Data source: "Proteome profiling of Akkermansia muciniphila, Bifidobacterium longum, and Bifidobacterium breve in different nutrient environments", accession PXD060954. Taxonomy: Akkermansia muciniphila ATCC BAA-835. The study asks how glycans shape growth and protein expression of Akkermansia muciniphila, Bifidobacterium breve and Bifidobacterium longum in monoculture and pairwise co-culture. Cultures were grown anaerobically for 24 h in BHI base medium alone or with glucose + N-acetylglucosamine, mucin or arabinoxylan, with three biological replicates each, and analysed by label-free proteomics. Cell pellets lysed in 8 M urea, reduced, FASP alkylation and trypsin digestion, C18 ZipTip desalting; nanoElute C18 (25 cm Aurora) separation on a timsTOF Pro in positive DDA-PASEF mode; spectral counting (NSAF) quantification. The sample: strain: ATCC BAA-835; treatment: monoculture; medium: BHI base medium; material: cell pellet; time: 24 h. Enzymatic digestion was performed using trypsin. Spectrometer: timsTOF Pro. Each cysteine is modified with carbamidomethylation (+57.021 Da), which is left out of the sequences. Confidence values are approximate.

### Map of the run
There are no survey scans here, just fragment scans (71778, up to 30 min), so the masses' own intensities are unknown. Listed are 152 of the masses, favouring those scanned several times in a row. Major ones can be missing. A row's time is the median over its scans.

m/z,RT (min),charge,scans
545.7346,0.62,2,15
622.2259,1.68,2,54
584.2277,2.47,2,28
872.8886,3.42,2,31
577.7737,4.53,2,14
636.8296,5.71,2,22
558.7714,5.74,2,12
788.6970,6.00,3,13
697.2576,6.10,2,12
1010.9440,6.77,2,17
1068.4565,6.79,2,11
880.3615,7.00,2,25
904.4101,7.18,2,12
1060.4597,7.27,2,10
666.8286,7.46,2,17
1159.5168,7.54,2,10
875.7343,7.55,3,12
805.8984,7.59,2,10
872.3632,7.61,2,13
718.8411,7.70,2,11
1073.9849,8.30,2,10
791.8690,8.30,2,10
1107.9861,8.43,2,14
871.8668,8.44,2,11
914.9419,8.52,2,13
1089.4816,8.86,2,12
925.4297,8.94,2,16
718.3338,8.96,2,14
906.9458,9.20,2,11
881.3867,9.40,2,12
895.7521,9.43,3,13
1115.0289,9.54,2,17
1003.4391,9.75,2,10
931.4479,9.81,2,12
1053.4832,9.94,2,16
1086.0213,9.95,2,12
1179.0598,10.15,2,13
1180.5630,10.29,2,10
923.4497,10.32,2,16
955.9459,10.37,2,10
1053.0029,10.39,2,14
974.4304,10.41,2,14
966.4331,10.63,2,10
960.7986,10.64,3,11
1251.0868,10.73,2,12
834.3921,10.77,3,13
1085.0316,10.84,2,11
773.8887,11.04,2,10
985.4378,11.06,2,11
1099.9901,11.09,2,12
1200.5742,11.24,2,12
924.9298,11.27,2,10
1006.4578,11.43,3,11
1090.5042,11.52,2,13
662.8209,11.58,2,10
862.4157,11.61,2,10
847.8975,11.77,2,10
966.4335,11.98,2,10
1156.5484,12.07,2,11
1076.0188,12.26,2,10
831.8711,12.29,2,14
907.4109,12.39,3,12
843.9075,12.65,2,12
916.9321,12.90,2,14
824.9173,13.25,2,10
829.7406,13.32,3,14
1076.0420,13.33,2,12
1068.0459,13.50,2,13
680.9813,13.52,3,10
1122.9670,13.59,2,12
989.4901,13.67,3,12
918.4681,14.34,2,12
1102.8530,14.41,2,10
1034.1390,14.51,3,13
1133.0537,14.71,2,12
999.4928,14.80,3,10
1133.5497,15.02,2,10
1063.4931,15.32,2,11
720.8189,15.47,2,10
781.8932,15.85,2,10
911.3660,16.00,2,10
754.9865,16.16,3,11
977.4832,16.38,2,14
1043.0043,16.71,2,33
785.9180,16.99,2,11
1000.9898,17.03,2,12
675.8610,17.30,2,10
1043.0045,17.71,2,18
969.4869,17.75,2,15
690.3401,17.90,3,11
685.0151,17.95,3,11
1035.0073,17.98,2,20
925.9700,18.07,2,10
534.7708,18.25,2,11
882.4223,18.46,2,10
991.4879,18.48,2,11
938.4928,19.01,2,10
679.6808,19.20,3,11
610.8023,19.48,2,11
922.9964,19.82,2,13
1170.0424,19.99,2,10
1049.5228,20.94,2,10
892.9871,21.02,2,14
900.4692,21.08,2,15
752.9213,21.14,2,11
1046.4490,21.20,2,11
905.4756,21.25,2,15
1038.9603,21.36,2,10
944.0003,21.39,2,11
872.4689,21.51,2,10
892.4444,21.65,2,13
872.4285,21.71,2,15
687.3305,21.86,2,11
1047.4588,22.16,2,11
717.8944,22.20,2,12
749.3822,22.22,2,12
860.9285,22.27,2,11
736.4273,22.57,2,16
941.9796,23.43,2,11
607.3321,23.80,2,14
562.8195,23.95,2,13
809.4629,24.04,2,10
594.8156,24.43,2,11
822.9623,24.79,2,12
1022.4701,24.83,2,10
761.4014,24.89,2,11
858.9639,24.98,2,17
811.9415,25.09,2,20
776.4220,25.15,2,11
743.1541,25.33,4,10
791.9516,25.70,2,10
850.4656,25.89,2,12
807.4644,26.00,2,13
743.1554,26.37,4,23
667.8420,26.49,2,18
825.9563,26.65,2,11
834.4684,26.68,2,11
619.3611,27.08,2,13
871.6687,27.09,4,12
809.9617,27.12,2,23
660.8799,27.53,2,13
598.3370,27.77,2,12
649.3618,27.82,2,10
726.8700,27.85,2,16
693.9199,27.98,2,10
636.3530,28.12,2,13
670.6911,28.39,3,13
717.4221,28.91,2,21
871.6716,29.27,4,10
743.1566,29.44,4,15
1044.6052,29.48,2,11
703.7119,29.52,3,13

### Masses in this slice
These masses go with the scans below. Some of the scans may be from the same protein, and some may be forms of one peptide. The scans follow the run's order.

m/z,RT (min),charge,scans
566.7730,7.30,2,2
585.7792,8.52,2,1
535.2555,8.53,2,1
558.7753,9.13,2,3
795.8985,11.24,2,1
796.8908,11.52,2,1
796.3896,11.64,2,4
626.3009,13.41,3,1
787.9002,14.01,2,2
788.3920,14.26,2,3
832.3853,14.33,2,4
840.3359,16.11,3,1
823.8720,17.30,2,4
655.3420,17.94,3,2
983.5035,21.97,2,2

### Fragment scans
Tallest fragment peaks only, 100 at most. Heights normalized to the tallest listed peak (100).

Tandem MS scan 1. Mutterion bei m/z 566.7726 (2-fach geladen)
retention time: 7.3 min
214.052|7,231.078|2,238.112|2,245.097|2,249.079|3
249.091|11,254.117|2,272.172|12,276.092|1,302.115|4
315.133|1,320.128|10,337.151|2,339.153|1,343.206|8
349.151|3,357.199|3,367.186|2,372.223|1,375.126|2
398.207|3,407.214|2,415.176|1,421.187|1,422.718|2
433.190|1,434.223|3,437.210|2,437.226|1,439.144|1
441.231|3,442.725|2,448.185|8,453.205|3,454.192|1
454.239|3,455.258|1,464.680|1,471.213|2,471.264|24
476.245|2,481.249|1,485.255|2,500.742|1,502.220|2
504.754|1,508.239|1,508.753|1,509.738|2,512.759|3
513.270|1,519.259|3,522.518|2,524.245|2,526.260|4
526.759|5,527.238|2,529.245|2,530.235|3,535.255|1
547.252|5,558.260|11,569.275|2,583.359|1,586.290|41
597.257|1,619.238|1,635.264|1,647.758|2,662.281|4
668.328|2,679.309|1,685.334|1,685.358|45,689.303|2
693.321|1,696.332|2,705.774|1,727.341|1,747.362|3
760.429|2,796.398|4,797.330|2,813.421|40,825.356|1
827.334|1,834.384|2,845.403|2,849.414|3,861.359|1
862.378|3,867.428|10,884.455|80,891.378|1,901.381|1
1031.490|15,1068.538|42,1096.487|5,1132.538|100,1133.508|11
Interpretation: TM(ox)AQVDQAPR
Match confidence: 0.99
Identified fragments:
1132.538	p
884.455	y_8
685.358	y_6
586.290	y_5
813.421	y_7
471.264	y_4
1031.490	y_9
272.172	y_2
558.260	p-NH3++
249.091	b_2
867.428	y_8-NH3
320.128	b_3
343.206	y_3
448.185	b_4
547.252	b_5
796.398	y_7-NH3
662.281	b_6
302.115	b_3-H2O
398.207	y_7-H2O++
454.239	y_4-NH3
519.259	a_5
434.223	y_8-NH3++
530.235	b_5-NH3
407.214	y_7++
569.275	y_5-NH3
529.245	b_5-H2O
442.725	y_8++
231.078	b_2-H2O
668.328	y_6-NH3

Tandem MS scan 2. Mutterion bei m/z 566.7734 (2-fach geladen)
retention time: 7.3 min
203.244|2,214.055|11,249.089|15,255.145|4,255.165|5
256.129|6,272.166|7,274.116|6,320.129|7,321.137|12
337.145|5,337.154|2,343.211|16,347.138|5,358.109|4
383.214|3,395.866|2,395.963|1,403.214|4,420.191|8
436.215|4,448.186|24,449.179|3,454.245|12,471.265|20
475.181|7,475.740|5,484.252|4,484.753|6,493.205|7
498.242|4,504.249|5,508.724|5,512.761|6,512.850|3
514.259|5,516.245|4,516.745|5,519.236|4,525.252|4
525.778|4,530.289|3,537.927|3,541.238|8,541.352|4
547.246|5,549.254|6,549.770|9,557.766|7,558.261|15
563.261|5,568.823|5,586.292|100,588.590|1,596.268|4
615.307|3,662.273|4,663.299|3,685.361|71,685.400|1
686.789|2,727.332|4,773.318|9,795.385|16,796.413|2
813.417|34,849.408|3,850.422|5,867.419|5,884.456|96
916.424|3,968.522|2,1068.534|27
Same precursor as scan 1 and at about the same time. Recurring here: scan 1's b_5, b_6, y_3, y_4, y_5, y_6, y_7 and y_8.
Interpretation: TM(ox)AQVDQAPR
Match confidence: 0.99
Identified fragments:
586.292	y_5
884.456	y_8
685.361	y_6
813.417	y_7
448.186	b_4
471.265	y_4
343.211	y_3
558.261	p-NH3++
249.089	b_2
454.245	y_4-NH3
773.318	b_7-NH3
420.191	a_4
320.129	b_3
557.766	p-H2O++
256.129	b_3-CH4SO
547.246	b_5
867.419	y_8-NH3
347.138	internal-M(ox)AQ
662.273	b_6
255.145	y_2-NH3
516.245	y_9++
484.252	y_9-CH4SO++

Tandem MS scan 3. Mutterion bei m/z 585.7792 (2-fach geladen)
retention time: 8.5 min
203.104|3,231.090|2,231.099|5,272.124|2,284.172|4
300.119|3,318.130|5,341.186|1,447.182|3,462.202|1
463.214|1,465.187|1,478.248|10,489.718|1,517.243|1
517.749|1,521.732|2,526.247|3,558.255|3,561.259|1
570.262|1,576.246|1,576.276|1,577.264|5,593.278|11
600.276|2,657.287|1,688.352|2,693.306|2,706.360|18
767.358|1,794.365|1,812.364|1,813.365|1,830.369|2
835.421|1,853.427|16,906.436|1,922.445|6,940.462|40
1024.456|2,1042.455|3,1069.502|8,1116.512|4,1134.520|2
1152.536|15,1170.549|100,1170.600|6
Interpretation: TESFLDHGHK
Match confidence: 0.99
Identified fragments:
1170.549	p
940.462	y_8
706.360	y_6
853.427	y_7
593.278	y_5
478.248	y_4
1069.502	y_9
922.445	y_8-H2O
231.099	b_2
318.130	b_3
577.264	p-NH3++
284.172	y_2
203.104	a_2
447.182	b_4-H2O
300.119	b_3-H2O
526.247	y_9-H2O++
693.306	b_6
688.352	y_6-H2O
830.369	b_7
1024.456	b_9
463.214	internal-SFLD
576.246	y_5-NH3
835.421	y_7-H2O
812.364	b_7-H2O

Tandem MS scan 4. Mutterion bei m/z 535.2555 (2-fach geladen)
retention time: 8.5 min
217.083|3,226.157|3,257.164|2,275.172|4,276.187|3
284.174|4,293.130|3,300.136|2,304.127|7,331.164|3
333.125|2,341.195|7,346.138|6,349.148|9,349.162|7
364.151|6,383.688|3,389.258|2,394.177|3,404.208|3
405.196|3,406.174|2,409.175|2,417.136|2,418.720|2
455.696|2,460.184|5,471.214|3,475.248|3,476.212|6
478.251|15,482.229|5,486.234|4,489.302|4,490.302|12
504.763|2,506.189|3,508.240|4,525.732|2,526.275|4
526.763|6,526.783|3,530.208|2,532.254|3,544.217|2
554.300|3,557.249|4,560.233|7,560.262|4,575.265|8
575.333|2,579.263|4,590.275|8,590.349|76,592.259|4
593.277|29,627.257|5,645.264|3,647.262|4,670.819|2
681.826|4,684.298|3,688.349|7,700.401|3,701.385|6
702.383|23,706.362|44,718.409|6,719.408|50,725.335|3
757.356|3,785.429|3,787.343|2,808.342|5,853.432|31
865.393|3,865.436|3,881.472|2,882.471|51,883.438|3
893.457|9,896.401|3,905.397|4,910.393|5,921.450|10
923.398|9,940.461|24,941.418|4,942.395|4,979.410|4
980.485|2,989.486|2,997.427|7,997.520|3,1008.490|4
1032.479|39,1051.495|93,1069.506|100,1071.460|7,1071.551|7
Against scan 3, this peptide measures about 101.05 Da lighter. The peaks in common include that scan's y_2, y_4, y_5, y_6, y_7 and y_8. Shifted by that mass: scan 3's b_3 to 217.083 (b_2 here), b_6 to 592.259 (b_5 here), b_9 to 923.398 (b_8 here).
Interpretation: ESFLDHGHK
Match confidence: 0.99
Identified fragments:
1069.506	p
706.362	y_6
853.432	y_7
593.277	y_5
940.461	y_8
478.251	y_4
923.398	b_8
575.265	y_5-H2O
341.195	y_3
688.349	y_6-H2O
364.151	b_3
346.138	b_3-H2O
592.259	b_5
284.174	y_2
905.397	b_8-H2O
217.083	b_2

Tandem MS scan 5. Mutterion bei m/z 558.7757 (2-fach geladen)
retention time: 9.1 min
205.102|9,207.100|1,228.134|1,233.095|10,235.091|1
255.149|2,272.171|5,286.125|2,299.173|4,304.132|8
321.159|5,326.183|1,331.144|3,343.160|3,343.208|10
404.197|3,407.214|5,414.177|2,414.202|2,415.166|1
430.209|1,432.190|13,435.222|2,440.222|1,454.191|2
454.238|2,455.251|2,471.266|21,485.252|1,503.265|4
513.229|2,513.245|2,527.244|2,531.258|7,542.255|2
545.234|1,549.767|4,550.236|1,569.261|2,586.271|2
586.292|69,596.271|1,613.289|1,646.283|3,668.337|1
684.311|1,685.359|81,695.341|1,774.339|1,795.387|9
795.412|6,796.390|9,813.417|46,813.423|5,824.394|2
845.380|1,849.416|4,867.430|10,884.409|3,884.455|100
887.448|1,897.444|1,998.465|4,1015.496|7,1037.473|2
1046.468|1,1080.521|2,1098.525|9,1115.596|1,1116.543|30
Against scan 1, the neutral mass is about 15.99 Da lighter. Recurring here: that scan's y_2, y_3, y_4, y_5, y_6, y_7, y_7++ and y_8. Shifted by that mass: that scan's b_2 to 233.095, b_3 to 304.132, b_4 to 432.190, b_5 to 531.258, b_6 to 646.283.
Interpretation: TMAQVDQAPR
Match confidence: 0.99
Identified fragments:
884.455	y_8
685.359	y_6
586.292	y_5
1116.543	p
471.266	y_4
432.190	b_4
233.095	b_2
867.430	y_8-NH3
343.208	y_3
796.390	y_7-NH3
205.102	a_2
304.132	b_3
531.258	b_5
1015.496	y_9
795.412	y_7-H2O
272.171	y_2
813.423	y_7
407.214	y_7++
549.767	p-H2O++
503.265	a_5
998.465	y_9-NH3
299.173	internal-AQV
646.283	b_6
404.197	a_4
343.160	internal-QVD
331.144	internal-MAQ
513.245	b_5-H2O
454.238	y_4-NH3
414.177	b_4-H2O
569.261	y_5-NH3
774.339	b_7
845.380	b_8
326.183	y_3-NH3
668.337	y_6-NH3
430.209	internal-MAQV
228.134	internal-QV
415.166	b_4-NH3

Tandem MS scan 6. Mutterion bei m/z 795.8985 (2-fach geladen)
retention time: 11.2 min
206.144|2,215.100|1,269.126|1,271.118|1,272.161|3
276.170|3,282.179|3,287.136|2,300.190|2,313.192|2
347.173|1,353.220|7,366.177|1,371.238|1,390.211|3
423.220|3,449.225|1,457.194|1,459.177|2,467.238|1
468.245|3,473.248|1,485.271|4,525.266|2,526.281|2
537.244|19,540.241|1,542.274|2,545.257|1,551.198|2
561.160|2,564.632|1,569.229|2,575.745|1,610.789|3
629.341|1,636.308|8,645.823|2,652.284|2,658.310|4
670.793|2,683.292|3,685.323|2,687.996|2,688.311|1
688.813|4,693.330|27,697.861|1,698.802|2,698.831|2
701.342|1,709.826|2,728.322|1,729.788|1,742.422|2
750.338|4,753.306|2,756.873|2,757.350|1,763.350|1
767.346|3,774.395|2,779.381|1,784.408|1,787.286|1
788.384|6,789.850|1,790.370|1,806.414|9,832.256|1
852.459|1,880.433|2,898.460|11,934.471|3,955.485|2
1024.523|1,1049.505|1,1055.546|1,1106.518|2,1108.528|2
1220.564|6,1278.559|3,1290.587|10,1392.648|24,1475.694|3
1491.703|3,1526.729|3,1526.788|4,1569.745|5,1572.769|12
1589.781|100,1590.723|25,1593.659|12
Interpretation: VVTANGDQLGVM(ox)NTR
Match confidence: 0.99
Identified fragments:
693.330	y_6
1392.648	y_13
537.244	y_4
898.460	b_9
806.414	y_7
636.308	y_5
353.220	b_4-H2O
1220.564	y_11
485.271	b_5
468.245	b_5-NH3
610.789	y_11++
282.179	b_3-H2O
276.170	y_2
934.471	y_8
272.161	internal-VTA
390.211	y_3
1491.703	y_14
1106.518	y_10
742.422	y_7-CH4SO
525.266	y_9++
300.190	b_3
287.136	internal-TAN
955.485	b_10
688.311	y_13-NH3++
1049.505	y_9
269.126	internal-TAN-H2O
473.248	y_4-CH4SO
545.257	y_10-NH3++

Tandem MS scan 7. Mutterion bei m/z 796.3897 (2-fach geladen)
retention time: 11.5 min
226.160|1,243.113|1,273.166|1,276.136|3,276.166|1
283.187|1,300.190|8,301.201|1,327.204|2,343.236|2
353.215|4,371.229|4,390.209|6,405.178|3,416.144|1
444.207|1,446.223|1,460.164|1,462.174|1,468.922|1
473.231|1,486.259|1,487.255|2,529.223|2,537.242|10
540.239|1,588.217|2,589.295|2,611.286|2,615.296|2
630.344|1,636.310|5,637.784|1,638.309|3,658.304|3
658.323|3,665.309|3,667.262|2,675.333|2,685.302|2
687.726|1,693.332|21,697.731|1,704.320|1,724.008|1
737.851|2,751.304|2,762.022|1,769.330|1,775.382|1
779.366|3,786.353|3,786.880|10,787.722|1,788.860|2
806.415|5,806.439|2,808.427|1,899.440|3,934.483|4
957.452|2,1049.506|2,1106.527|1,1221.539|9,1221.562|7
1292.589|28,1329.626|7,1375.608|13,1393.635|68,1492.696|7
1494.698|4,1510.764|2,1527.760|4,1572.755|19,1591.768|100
Relative to scan 6, the neutral mass is about 0.98 Da heavier. The peaks in common include that scan's y_3, y_4, y_5, y_6, y_7, y_8, y_9 and y_10. Moved by the same mass, divided by the ion's charge: that scan's b_5 to 486.259, b_9 to 899.440, y_11 to 1221.562, y_11++ to 611.286, y_13 to 1393.635.
Interpretation: VVTAN(deam)GDQLGVM(ox)NTR
Match confidence: 0.99
Identified fragments:
1591.768	p
1393.635	y_13
1292.589	y_12
693.332	y_6
1375.608	y_13-H2O
537.242	y_4
300.190	b_3
1492.696	y_14
1221.562	y_11
390.209	y_3
806.415	y_7
636.310	y_5
371.229	b_4
353.215	b_4-H2O
934.483	y_8
658.304	b_7
899.440	b_9
786.353	b_8
1049.506	y_9
675.333	y_6-H2O
611.286	y_11++
343.236	a_4
737.851	y_14-H2O++
416.144	internal-N(deam)GDQ
1106.527	y_10
276.166	y_2
637.784	y_12-H2O++
486.259	b_5
769.330	b_8-NH3

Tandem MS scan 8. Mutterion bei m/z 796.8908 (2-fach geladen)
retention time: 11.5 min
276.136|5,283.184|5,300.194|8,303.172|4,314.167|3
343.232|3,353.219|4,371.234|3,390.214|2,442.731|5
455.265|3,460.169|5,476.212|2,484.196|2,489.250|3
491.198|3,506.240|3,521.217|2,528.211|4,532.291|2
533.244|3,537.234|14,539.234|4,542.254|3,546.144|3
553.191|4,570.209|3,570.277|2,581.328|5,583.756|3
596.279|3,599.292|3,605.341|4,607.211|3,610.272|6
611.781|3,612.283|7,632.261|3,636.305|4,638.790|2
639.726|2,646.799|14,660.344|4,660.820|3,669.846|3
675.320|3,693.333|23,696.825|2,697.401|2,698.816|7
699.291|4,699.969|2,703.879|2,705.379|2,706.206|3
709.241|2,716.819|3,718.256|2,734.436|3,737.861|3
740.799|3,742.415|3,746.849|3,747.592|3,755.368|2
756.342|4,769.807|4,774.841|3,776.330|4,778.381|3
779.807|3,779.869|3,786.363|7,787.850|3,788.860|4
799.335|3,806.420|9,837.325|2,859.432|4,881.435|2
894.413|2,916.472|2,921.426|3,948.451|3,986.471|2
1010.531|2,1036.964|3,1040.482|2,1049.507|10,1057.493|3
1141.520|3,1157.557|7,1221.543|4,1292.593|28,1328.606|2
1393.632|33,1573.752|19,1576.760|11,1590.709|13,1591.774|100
Interpretation: VVTAN(deam)GDQLGVM(ox)NTR at M+1
Match confidence: 0.90
Identified fragments:
1591.774	p
1393.632	y_13
1292.593	y_12
693.333	y_6
537.234	y_4
646.799	y_12++
1049.507	y_9
806.420	y_7
300.194	b_3
786.363	b_8
1157.557	y_11-CH4SO
353.219	b_4-H2O
636.305	y_5
1221.543	y_11
675.320	y_6-H2O
371.234	b_4
746.849	y_14++
343.232	a_4
737.861	y_14-H2O++
916.472	y_8-H2O
881.435	b_9-H2O
390.214	y_3

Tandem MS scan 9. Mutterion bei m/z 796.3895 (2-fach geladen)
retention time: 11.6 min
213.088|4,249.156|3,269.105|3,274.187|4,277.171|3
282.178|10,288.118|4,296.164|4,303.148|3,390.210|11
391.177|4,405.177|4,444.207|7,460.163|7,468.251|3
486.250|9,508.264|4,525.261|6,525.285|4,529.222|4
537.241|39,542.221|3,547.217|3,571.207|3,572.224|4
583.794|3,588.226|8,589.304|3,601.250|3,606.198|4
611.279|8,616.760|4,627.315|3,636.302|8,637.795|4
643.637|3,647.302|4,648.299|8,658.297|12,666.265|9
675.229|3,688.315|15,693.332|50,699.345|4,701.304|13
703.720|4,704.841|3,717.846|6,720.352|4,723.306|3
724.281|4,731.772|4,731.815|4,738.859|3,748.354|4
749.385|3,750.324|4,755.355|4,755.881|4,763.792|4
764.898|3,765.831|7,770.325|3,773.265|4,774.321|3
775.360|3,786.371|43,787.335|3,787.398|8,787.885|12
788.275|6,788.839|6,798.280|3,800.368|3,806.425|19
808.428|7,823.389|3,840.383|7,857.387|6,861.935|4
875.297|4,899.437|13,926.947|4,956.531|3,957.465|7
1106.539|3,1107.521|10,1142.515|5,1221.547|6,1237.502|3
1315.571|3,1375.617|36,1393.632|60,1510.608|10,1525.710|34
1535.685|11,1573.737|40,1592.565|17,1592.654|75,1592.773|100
The same precursor as scan 7 and at about the same time. Recurring here: that scan's y_4, y_5, y_6, y_7, y_10, y_11, y_11++ and y_13.
Interpretation: VVTAN(deam)GDQLGVM(ox)NTR
Match confidence: 0.95
Identified fragments:
1393.632	y_13
693.332	y_6
786.371	b_8
537.241	y_4
1375.617	y_13-H2O
806.425	y_7
688.315	y_13-H2O++
899.437	b_9
787.885	p-NH3++
658.297	b_7
390.210	y_3
282.178	b_3-H2O
486.250	b_5
787.398	p-H2O++
611.279	y_11++
636.302	y_5
525.261	y_9++
1221.547	y_11
288.118	internal-TAN(deam)
637.795	y_12-H2O++
1106.539	y_10
468.251	b_5-H2O

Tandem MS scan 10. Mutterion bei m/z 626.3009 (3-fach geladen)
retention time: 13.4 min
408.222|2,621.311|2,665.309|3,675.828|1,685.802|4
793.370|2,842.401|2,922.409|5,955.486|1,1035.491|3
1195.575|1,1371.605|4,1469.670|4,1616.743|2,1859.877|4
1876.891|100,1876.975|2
Interpretation: GRENAHQELGYDVFNK
Match confidence: 0.90
Identified fragments:
1876.891	p
922.409	b_8
1469.670	b_13
685.802	b_12++
1035.491	b_9
665.309	b_6
793.370	b_7
842.401	y_7
408.222	y_3
1616.743	b_14
955.486	y_8

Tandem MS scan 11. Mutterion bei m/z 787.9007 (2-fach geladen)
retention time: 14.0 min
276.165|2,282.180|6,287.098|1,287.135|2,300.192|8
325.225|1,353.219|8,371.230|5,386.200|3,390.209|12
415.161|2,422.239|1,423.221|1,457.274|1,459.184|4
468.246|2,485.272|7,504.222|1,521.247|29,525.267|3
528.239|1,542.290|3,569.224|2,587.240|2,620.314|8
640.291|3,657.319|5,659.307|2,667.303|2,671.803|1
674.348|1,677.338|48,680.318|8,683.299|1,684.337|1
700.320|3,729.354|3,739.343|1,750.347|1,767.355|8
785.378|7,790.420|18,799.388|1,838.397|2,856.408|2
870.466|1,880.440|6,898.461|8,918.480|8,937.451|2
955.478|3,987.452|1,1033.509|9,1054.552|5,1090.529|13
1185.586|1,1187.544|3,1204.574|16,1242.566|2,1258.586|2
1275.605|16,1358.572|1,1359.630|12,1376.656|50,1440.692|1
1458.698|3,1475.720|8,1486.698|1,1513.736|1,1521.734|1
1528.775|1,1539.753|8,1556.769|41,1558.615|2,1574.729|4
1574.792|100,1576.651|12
Against scan 6, this peptide measures about 16.00 Da lighter. Shared peaks include that scan's b_3, b_5, b_9, b_10, y_2 and y_3. Shifted by that mass: scan 6's y_4 to 521.247, y_5 to 620.314, y_6 to 677.338, y_7 to 790.420, y_8 to 918.480.
Interpretation: VVTANGDQLGVMNTR
Match confidence: 0.99
Identified fragments:
1574.792	p
1376.656	y_13
677.338	y_6
521.247	y_4
790.420	y_7
1204.574	y_11
1275.605	y_12
1090.529	y_10
390.209	y_3
1359.630	y_13-NH3
1033.509	y_9
918.480	y_8
353.219	b_4-H2O
1475.720	y_14
620.314	y_5
898.461	b_9
300.192	b_3
680.318	y_13-NH3++
785.378	b_8
485.272	b_5
880.440	b_9-H2O
282.180	b_3-H2O
657.319	b_7
1054.552	b_11
371.230	b_4
640.291	b_7-NH3
729.354	y_14-H2O++
525.267	b_6-NH3
955.478	b_10
386.200	internal-VTAN
1187.544	y_11-NH3
542.290	b_6
1458.698	y_14-NH3
276.165	y_2
1258.586	y_12-NH3
468.246	b_5-NH3
287.135	internal-TAN
457.274	a_5
870.466	a_9
1185.586	b_12
287.098	internal-NGD
504.222	y_4-NH3

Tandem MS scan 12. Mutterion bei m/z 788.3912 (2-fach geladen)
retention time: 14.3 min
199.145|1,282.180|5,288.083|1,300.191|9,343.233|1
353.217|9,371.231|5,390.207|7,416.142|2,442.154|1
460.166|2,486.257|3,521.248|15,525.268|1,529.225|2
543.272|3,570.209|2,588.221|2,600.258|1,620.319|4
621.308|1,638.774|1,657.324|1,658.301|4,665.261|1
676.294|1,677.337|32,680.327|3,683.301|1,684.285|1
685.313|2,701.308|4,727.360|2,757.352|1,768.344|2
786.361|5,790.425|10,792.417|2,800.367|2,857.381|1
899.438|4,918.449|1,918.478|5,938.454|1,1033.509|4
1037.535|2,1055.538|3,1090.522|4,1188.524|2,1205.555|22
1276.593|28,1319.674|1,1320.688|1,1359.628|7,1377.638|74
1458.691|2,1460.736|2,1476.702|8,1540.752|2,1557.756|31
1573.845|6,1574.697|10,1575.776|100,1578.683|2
Against scan 11, the neutral mass is about 0.98 Da heavier. Recurring here: scan 11's y_3, y_4, y_5, y_6, y_7, y_8, y_9 and y_10. Shifted by that mass: that scan's b_5 to 486.257, b_6 to 543.272, b_7 to 658.301, b_8 to 786.361, b_9 to 899.438.
Interpretation: VVTAN(deam)GDQLGVMNTR
Match confidence: 0.99
Identified fragments:
1575.776	p
1377.638	y_13
677.337	y_6
1276.593	y_12
1205.555	y_11
521.248	y_4
790.425	y_7
353.217	b_4-H2O
300.191	b_3
1476.702	y_14
1359.628	y_13-H2O
390.207	y_3
918.478	y_8
282.180	b_3-H2O
786.361	b_8
371.231	b_4
620.319	y_5
1033.509	y_9
658.301	b_7
899.438	b_9
1090.522	y_10
680.327	y_13-H2O++
543.272	b_6
1055.538	b_11
486.257	b_5
768.344	b_8-H2O
1188.524	y_11-NH3
1037.535	b_11-H2O
1458.691	y_14-H2O
416.142	internal-N(deam)GDQ
199.145	b_2
525.268	b_6-H2O
938.454	b_10-H2O
343.233	a_4
288.083	internal-N(deam)GD

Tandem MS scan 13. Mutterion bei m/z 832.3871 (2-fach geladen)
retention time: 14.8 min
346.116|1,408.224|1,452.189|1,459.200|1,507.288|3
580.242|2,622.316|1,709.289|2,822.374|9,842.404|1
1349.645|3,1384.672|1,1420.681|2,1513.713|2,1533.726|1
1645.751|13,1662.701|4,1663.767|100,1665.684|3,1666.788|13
Against scan 10, the neutral mass is about 213.12 Da lighter. The peaks in common include that scan's y_3 and y_7. Moved by the same mass: scan 10's b_6 to 452.189 (b_4 here), b_7 to 580.242 (b_5 here), b_8 to 709.289 (b_6 here), b_9 to 822.374 (b_7 here).
Interpretation: ENAHQELGYDVFNK
Match confidence: 0.90
Identified fragments:
1663.767	p
822.374	b_7
507.288	y_4
1349.645	y_11
1420.681	y_12
580.242	b_5
709.289	b_6
842.404	y_7
408.224	y_3
452.189	b_4
622.316	y_5

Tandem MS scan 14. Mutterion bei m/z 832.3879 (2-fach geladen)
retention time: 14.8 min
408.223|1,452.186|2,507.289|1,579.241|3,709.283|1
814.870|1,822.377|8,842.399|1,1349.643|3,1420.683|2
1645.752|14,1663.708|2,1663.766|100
The same precursor as scan 13 and at about the same time. Shared peaks include scan 13's b_4, b_6, b_7, y_3, y_4, y_7, y_11 and y_12.
Interpretation: ENAHQELGYDVFNK
Match confidence: 0.99
Identified fragments:
1663.766	p
822.377	b_7
579.241	b_10++
1349.643	y_11
1420.683	y_12
452.186	b_4
842.399	y_7
507.289	y_4
408.223	y_3
709.283	b_6

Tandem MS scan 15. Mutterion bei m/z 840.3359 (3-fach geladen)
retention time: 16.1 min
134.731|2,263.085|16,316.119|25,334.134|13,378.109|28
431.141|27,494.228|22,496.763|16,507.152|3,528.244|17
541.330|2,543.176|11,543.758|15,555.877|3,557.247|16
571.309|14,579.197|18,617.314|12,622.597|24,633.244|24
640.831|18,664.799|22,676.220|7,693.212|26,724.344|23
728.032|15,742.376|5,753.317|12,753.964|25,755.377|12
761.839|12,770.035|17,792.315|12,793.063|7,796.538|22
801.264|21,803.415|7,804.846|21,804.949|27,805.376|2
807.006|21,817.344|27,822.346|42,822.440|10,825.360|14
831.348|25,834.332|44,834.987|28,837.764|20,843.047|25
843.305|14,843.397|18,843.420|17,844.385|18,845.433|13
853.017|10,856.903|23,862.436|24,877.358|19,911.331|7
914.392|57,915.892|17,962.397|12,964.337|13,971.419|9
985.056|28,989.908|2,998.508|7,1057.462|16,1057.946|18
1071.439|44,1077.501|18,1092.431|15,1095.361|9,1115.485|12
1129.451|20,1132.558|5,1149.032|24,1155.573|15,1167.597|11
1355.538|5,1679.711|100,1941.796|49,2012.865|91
Interpretation: FTAHLDKDFDSEDSAFDAEDDE
Match confidence: 0.90
Identified fragments:
1679.711	b_15
2012.865	b_18
1941.796	b_17
834.332	p-H2O+++
1071.439	b_19++
378.109	y_3
693.212	y_6
831.348	b_15-H2O++
804.846	b_14++
263.085	y_2
334.134	internal-AFD
962.397	b_17-H2O++
971.419	b_17++
1095.361	y_10-H2O
911.331	y_8
507.152	y_4

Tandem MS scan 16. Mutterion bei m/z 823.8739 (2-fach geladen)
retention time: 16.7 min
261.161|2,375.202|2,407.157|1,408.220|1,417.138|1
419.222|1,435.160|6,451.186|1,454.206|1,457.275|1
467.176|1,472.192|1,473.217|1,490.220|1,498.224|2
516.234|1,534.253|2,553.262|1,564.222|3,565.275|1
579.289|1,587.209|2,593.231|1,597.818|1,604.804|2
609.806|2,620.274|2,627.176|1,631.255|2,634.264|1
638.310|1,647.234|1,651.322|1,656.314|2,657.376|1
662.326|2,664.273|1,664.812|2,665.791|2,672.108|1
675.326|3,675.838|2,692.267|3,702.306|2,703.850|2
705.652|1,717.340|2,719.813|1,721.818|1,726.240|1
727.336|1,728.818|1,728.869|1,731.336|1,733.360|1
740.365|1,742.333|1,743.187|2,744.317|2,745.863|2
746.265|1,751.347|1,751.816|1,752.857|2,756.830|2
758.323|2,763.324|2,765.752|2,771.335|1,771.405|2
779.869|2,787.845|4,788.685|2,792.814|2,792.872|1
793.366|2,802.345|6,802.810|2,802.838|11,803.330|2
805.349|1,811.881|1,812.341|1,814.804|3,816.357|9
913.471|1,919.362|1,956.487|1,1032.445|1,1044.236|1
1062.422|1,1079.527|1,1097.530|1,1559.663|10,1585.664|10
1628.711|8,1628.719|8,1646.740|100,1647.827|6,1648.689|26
Interpretation: no reliable match

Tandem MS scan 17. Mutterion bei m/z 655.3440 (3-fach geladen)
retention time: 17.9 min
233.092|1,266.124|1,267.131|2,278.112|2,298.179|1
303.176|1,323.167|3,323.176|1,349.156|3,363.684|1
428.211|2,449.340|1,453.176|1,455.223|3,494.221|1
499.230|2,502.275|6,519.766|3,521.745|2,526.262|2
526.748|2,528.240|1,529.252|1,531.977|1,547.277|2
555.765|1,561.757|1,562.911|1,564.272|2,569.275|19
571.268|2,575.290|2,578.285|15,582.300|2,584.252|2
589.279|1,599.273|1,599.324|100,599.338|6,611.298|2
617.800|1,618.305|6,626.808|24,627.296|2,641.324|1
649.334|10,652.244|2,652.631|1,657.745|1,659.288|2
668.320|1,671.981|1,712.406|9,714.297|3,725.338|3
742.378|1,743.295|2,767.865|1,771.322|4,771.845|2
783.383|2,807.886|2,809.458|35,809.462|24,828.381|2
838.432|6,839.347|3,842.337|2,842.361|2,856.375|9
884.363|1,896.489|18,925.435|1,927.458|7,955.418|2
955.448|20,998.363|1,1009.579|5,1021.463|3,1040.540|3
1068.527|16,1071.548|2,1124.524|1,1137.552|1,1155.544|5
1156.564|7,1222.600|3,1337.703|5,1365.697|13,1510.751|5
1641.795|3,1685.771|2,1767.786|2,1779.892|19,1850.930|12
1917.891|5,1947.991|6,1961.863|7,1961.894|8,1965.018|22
Interpretation: LAGNTMHMVLSPLPAQQR
Match confidence: 0.99
Identified fragments:
599.324	y_5
626.808	b_12++
809.462	y_7
955.448	b_9
1779.892	y_16
569.275	b_11-H2O++
896.489	y_8
1068.527	b_10
578.285	b_11++
1365.697	b_13
1850.930	y_17
649.334	p-H2O+++
712.406	y_6
856.375	b_8
618.305	b_12-NH3++
502.275	y_4
1009.579	y_9
1337.703	a_13
1040.540	a_10
725.338	b_7
839.347	b_8-NH3
582.300	y_5-NH3
828.381	a_8
526.262	b_10-NH3++
233.092	internal-TM
617.800	b_12-H2O++
303.176	y_2
1137.552	b_11-H2O

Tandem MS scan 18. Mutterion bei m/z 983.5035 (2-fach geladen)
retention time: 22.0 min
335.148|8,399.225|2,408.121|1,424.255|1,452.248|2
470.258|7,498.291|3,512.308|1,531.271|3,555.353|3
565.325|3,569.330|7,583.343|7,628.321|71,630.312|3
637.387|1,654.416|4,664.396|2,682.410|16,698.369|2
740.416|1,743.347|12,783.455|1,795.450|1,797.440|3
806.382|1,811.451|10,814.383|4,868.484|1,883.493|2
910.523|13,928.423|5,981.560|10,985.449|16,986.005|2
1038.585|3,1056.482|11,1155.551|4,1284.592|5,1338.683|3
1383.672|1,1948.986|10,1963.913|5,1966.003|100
Interpretation: ALGLDLVEVAGNADPPVCR
Match confidence: 0.99
Identified fragments:
1966.003	p
628.321	y_5
682.410	b_7
985.449	y_9
910.523	b_9
743.347	y_6
1056.482	y_10
981.560	b_10
811.451	b_8
335.148	y_2
583.343	b_6
470.258	b_5
1284.592	y_12
928.423	y_8
1155.551	y_11
814.383	y_7
654.416	a_7
531.271	y_4
1338.683	b_14
565.325	b_6-H2O
1038.585	b_11
399.225	internal-LGLD
452.248	b_5-H2O
664.396	b_7-H2O
1383.672	y_13
783.455	a_8
806.382	y_15++

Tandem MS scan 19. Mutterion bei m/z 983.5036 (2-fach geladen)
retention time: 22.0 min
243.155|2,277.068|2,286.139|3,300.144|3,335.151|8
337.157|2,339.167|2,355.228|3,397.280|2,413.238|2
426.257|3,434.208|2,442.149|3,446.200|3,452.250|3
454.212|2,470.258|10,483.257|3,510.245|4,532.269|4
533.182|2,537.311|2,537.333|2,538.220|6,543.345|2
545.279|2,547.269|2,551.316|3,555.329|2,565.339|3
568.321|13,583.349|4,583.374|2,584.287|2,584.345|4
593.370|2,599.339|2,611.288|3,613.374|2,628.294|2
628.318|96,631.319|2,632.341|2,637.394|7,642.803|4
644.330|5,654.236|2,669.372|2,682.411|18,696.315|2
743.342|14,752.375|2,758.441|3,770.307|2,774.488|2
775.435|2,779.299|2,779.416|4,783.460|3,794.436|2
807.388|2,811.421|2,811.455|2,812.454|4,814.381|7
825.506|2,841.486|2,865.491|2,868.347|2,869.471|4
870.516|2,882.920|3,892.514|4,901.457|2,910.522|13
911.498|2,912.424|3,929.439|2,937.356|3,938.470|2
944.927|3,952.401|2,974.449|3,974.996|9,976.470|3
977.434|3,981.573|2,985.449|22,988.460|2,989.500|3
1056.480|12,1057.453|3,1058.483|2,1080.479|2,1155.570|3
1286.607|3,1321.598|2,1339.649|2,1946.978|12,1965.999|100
The same precursor as scan 18 and at about the same time. Recurring here: that scan's b_10, y_2, y_5, y_6, y_7, y_9, y_10 and y_11.
Interpretation: ALGLDLVEVAGNADPPVCR
Match confidence: 0.99
Identified fragments:
1965.999	p
628.318	y_5
985.449	y_9
682.411	b_7
743.342	y_6
910.522	b_9
1056.480	y_10
470.258	b_5
974.996	p-NH3++
335.151	y_2
814.381	y_7
583.349	b_6
892.514	b_9-H2O
642.803	y_12++
452.250	b_5-H2O
1155.570	y_11
355.228	b_4
286.139	internal-GLD
611.288	y_5-NH3
882.920	y_17-NH3++
783.460	a_8
565.339	b_6-H2O
811.455	b_8
454.212	internal-PPVC
981.573	b_10

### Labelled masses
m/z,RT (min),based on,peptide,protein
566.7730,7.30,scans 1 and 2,TM(ox)AQVDQAPR,infC
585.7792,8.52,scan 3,TESFLDHGHK,infC
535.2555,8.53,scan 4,ESFLDHGHK,infC
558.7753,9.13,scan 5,TMAQVDQAPR,infC
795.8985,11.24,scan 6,VVTANGDQLGVM(ox)NTR,infC
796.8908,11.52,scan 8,VVTAN(deam)GDQLGVM(ox)NTR at M+1,infC
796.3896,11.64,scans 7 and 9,VVTAN(deam)GDQLGVM(ox)NTR,infC
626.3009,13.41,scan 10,GRENAHQELGYDVFNK,infC
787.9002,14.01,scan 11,VVTANGDQLGVMNTR,infC
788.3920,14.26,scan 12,VVTAN(deam)GDQLGVMNTR,infC
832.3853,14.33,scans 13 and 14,ENAHQELGYDVFNK,infC
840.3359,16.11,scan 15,FTAHLDKDFDSEDSAFDAEDDE,infC
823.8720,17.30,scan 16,unassigned,-
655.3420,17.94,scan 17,LAGNTMHMVLSPLPAQQR,infC
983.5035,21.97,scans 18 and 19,ALGLDLVEVAGNADPPVCR,infC

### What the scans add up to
- Scans 1, 2, 3, 4, 5, 6, 7, 8, 9, 10, 11, 12, 13, 14, 15, 17, 18 and 19: 9 peptides of Translation initiation factor IF-3 (infC, B2UMJ5). These scans cover residues 34-48, 56-74, 120-129, 138-153, 160-187 and 191-212 of its 212 residues.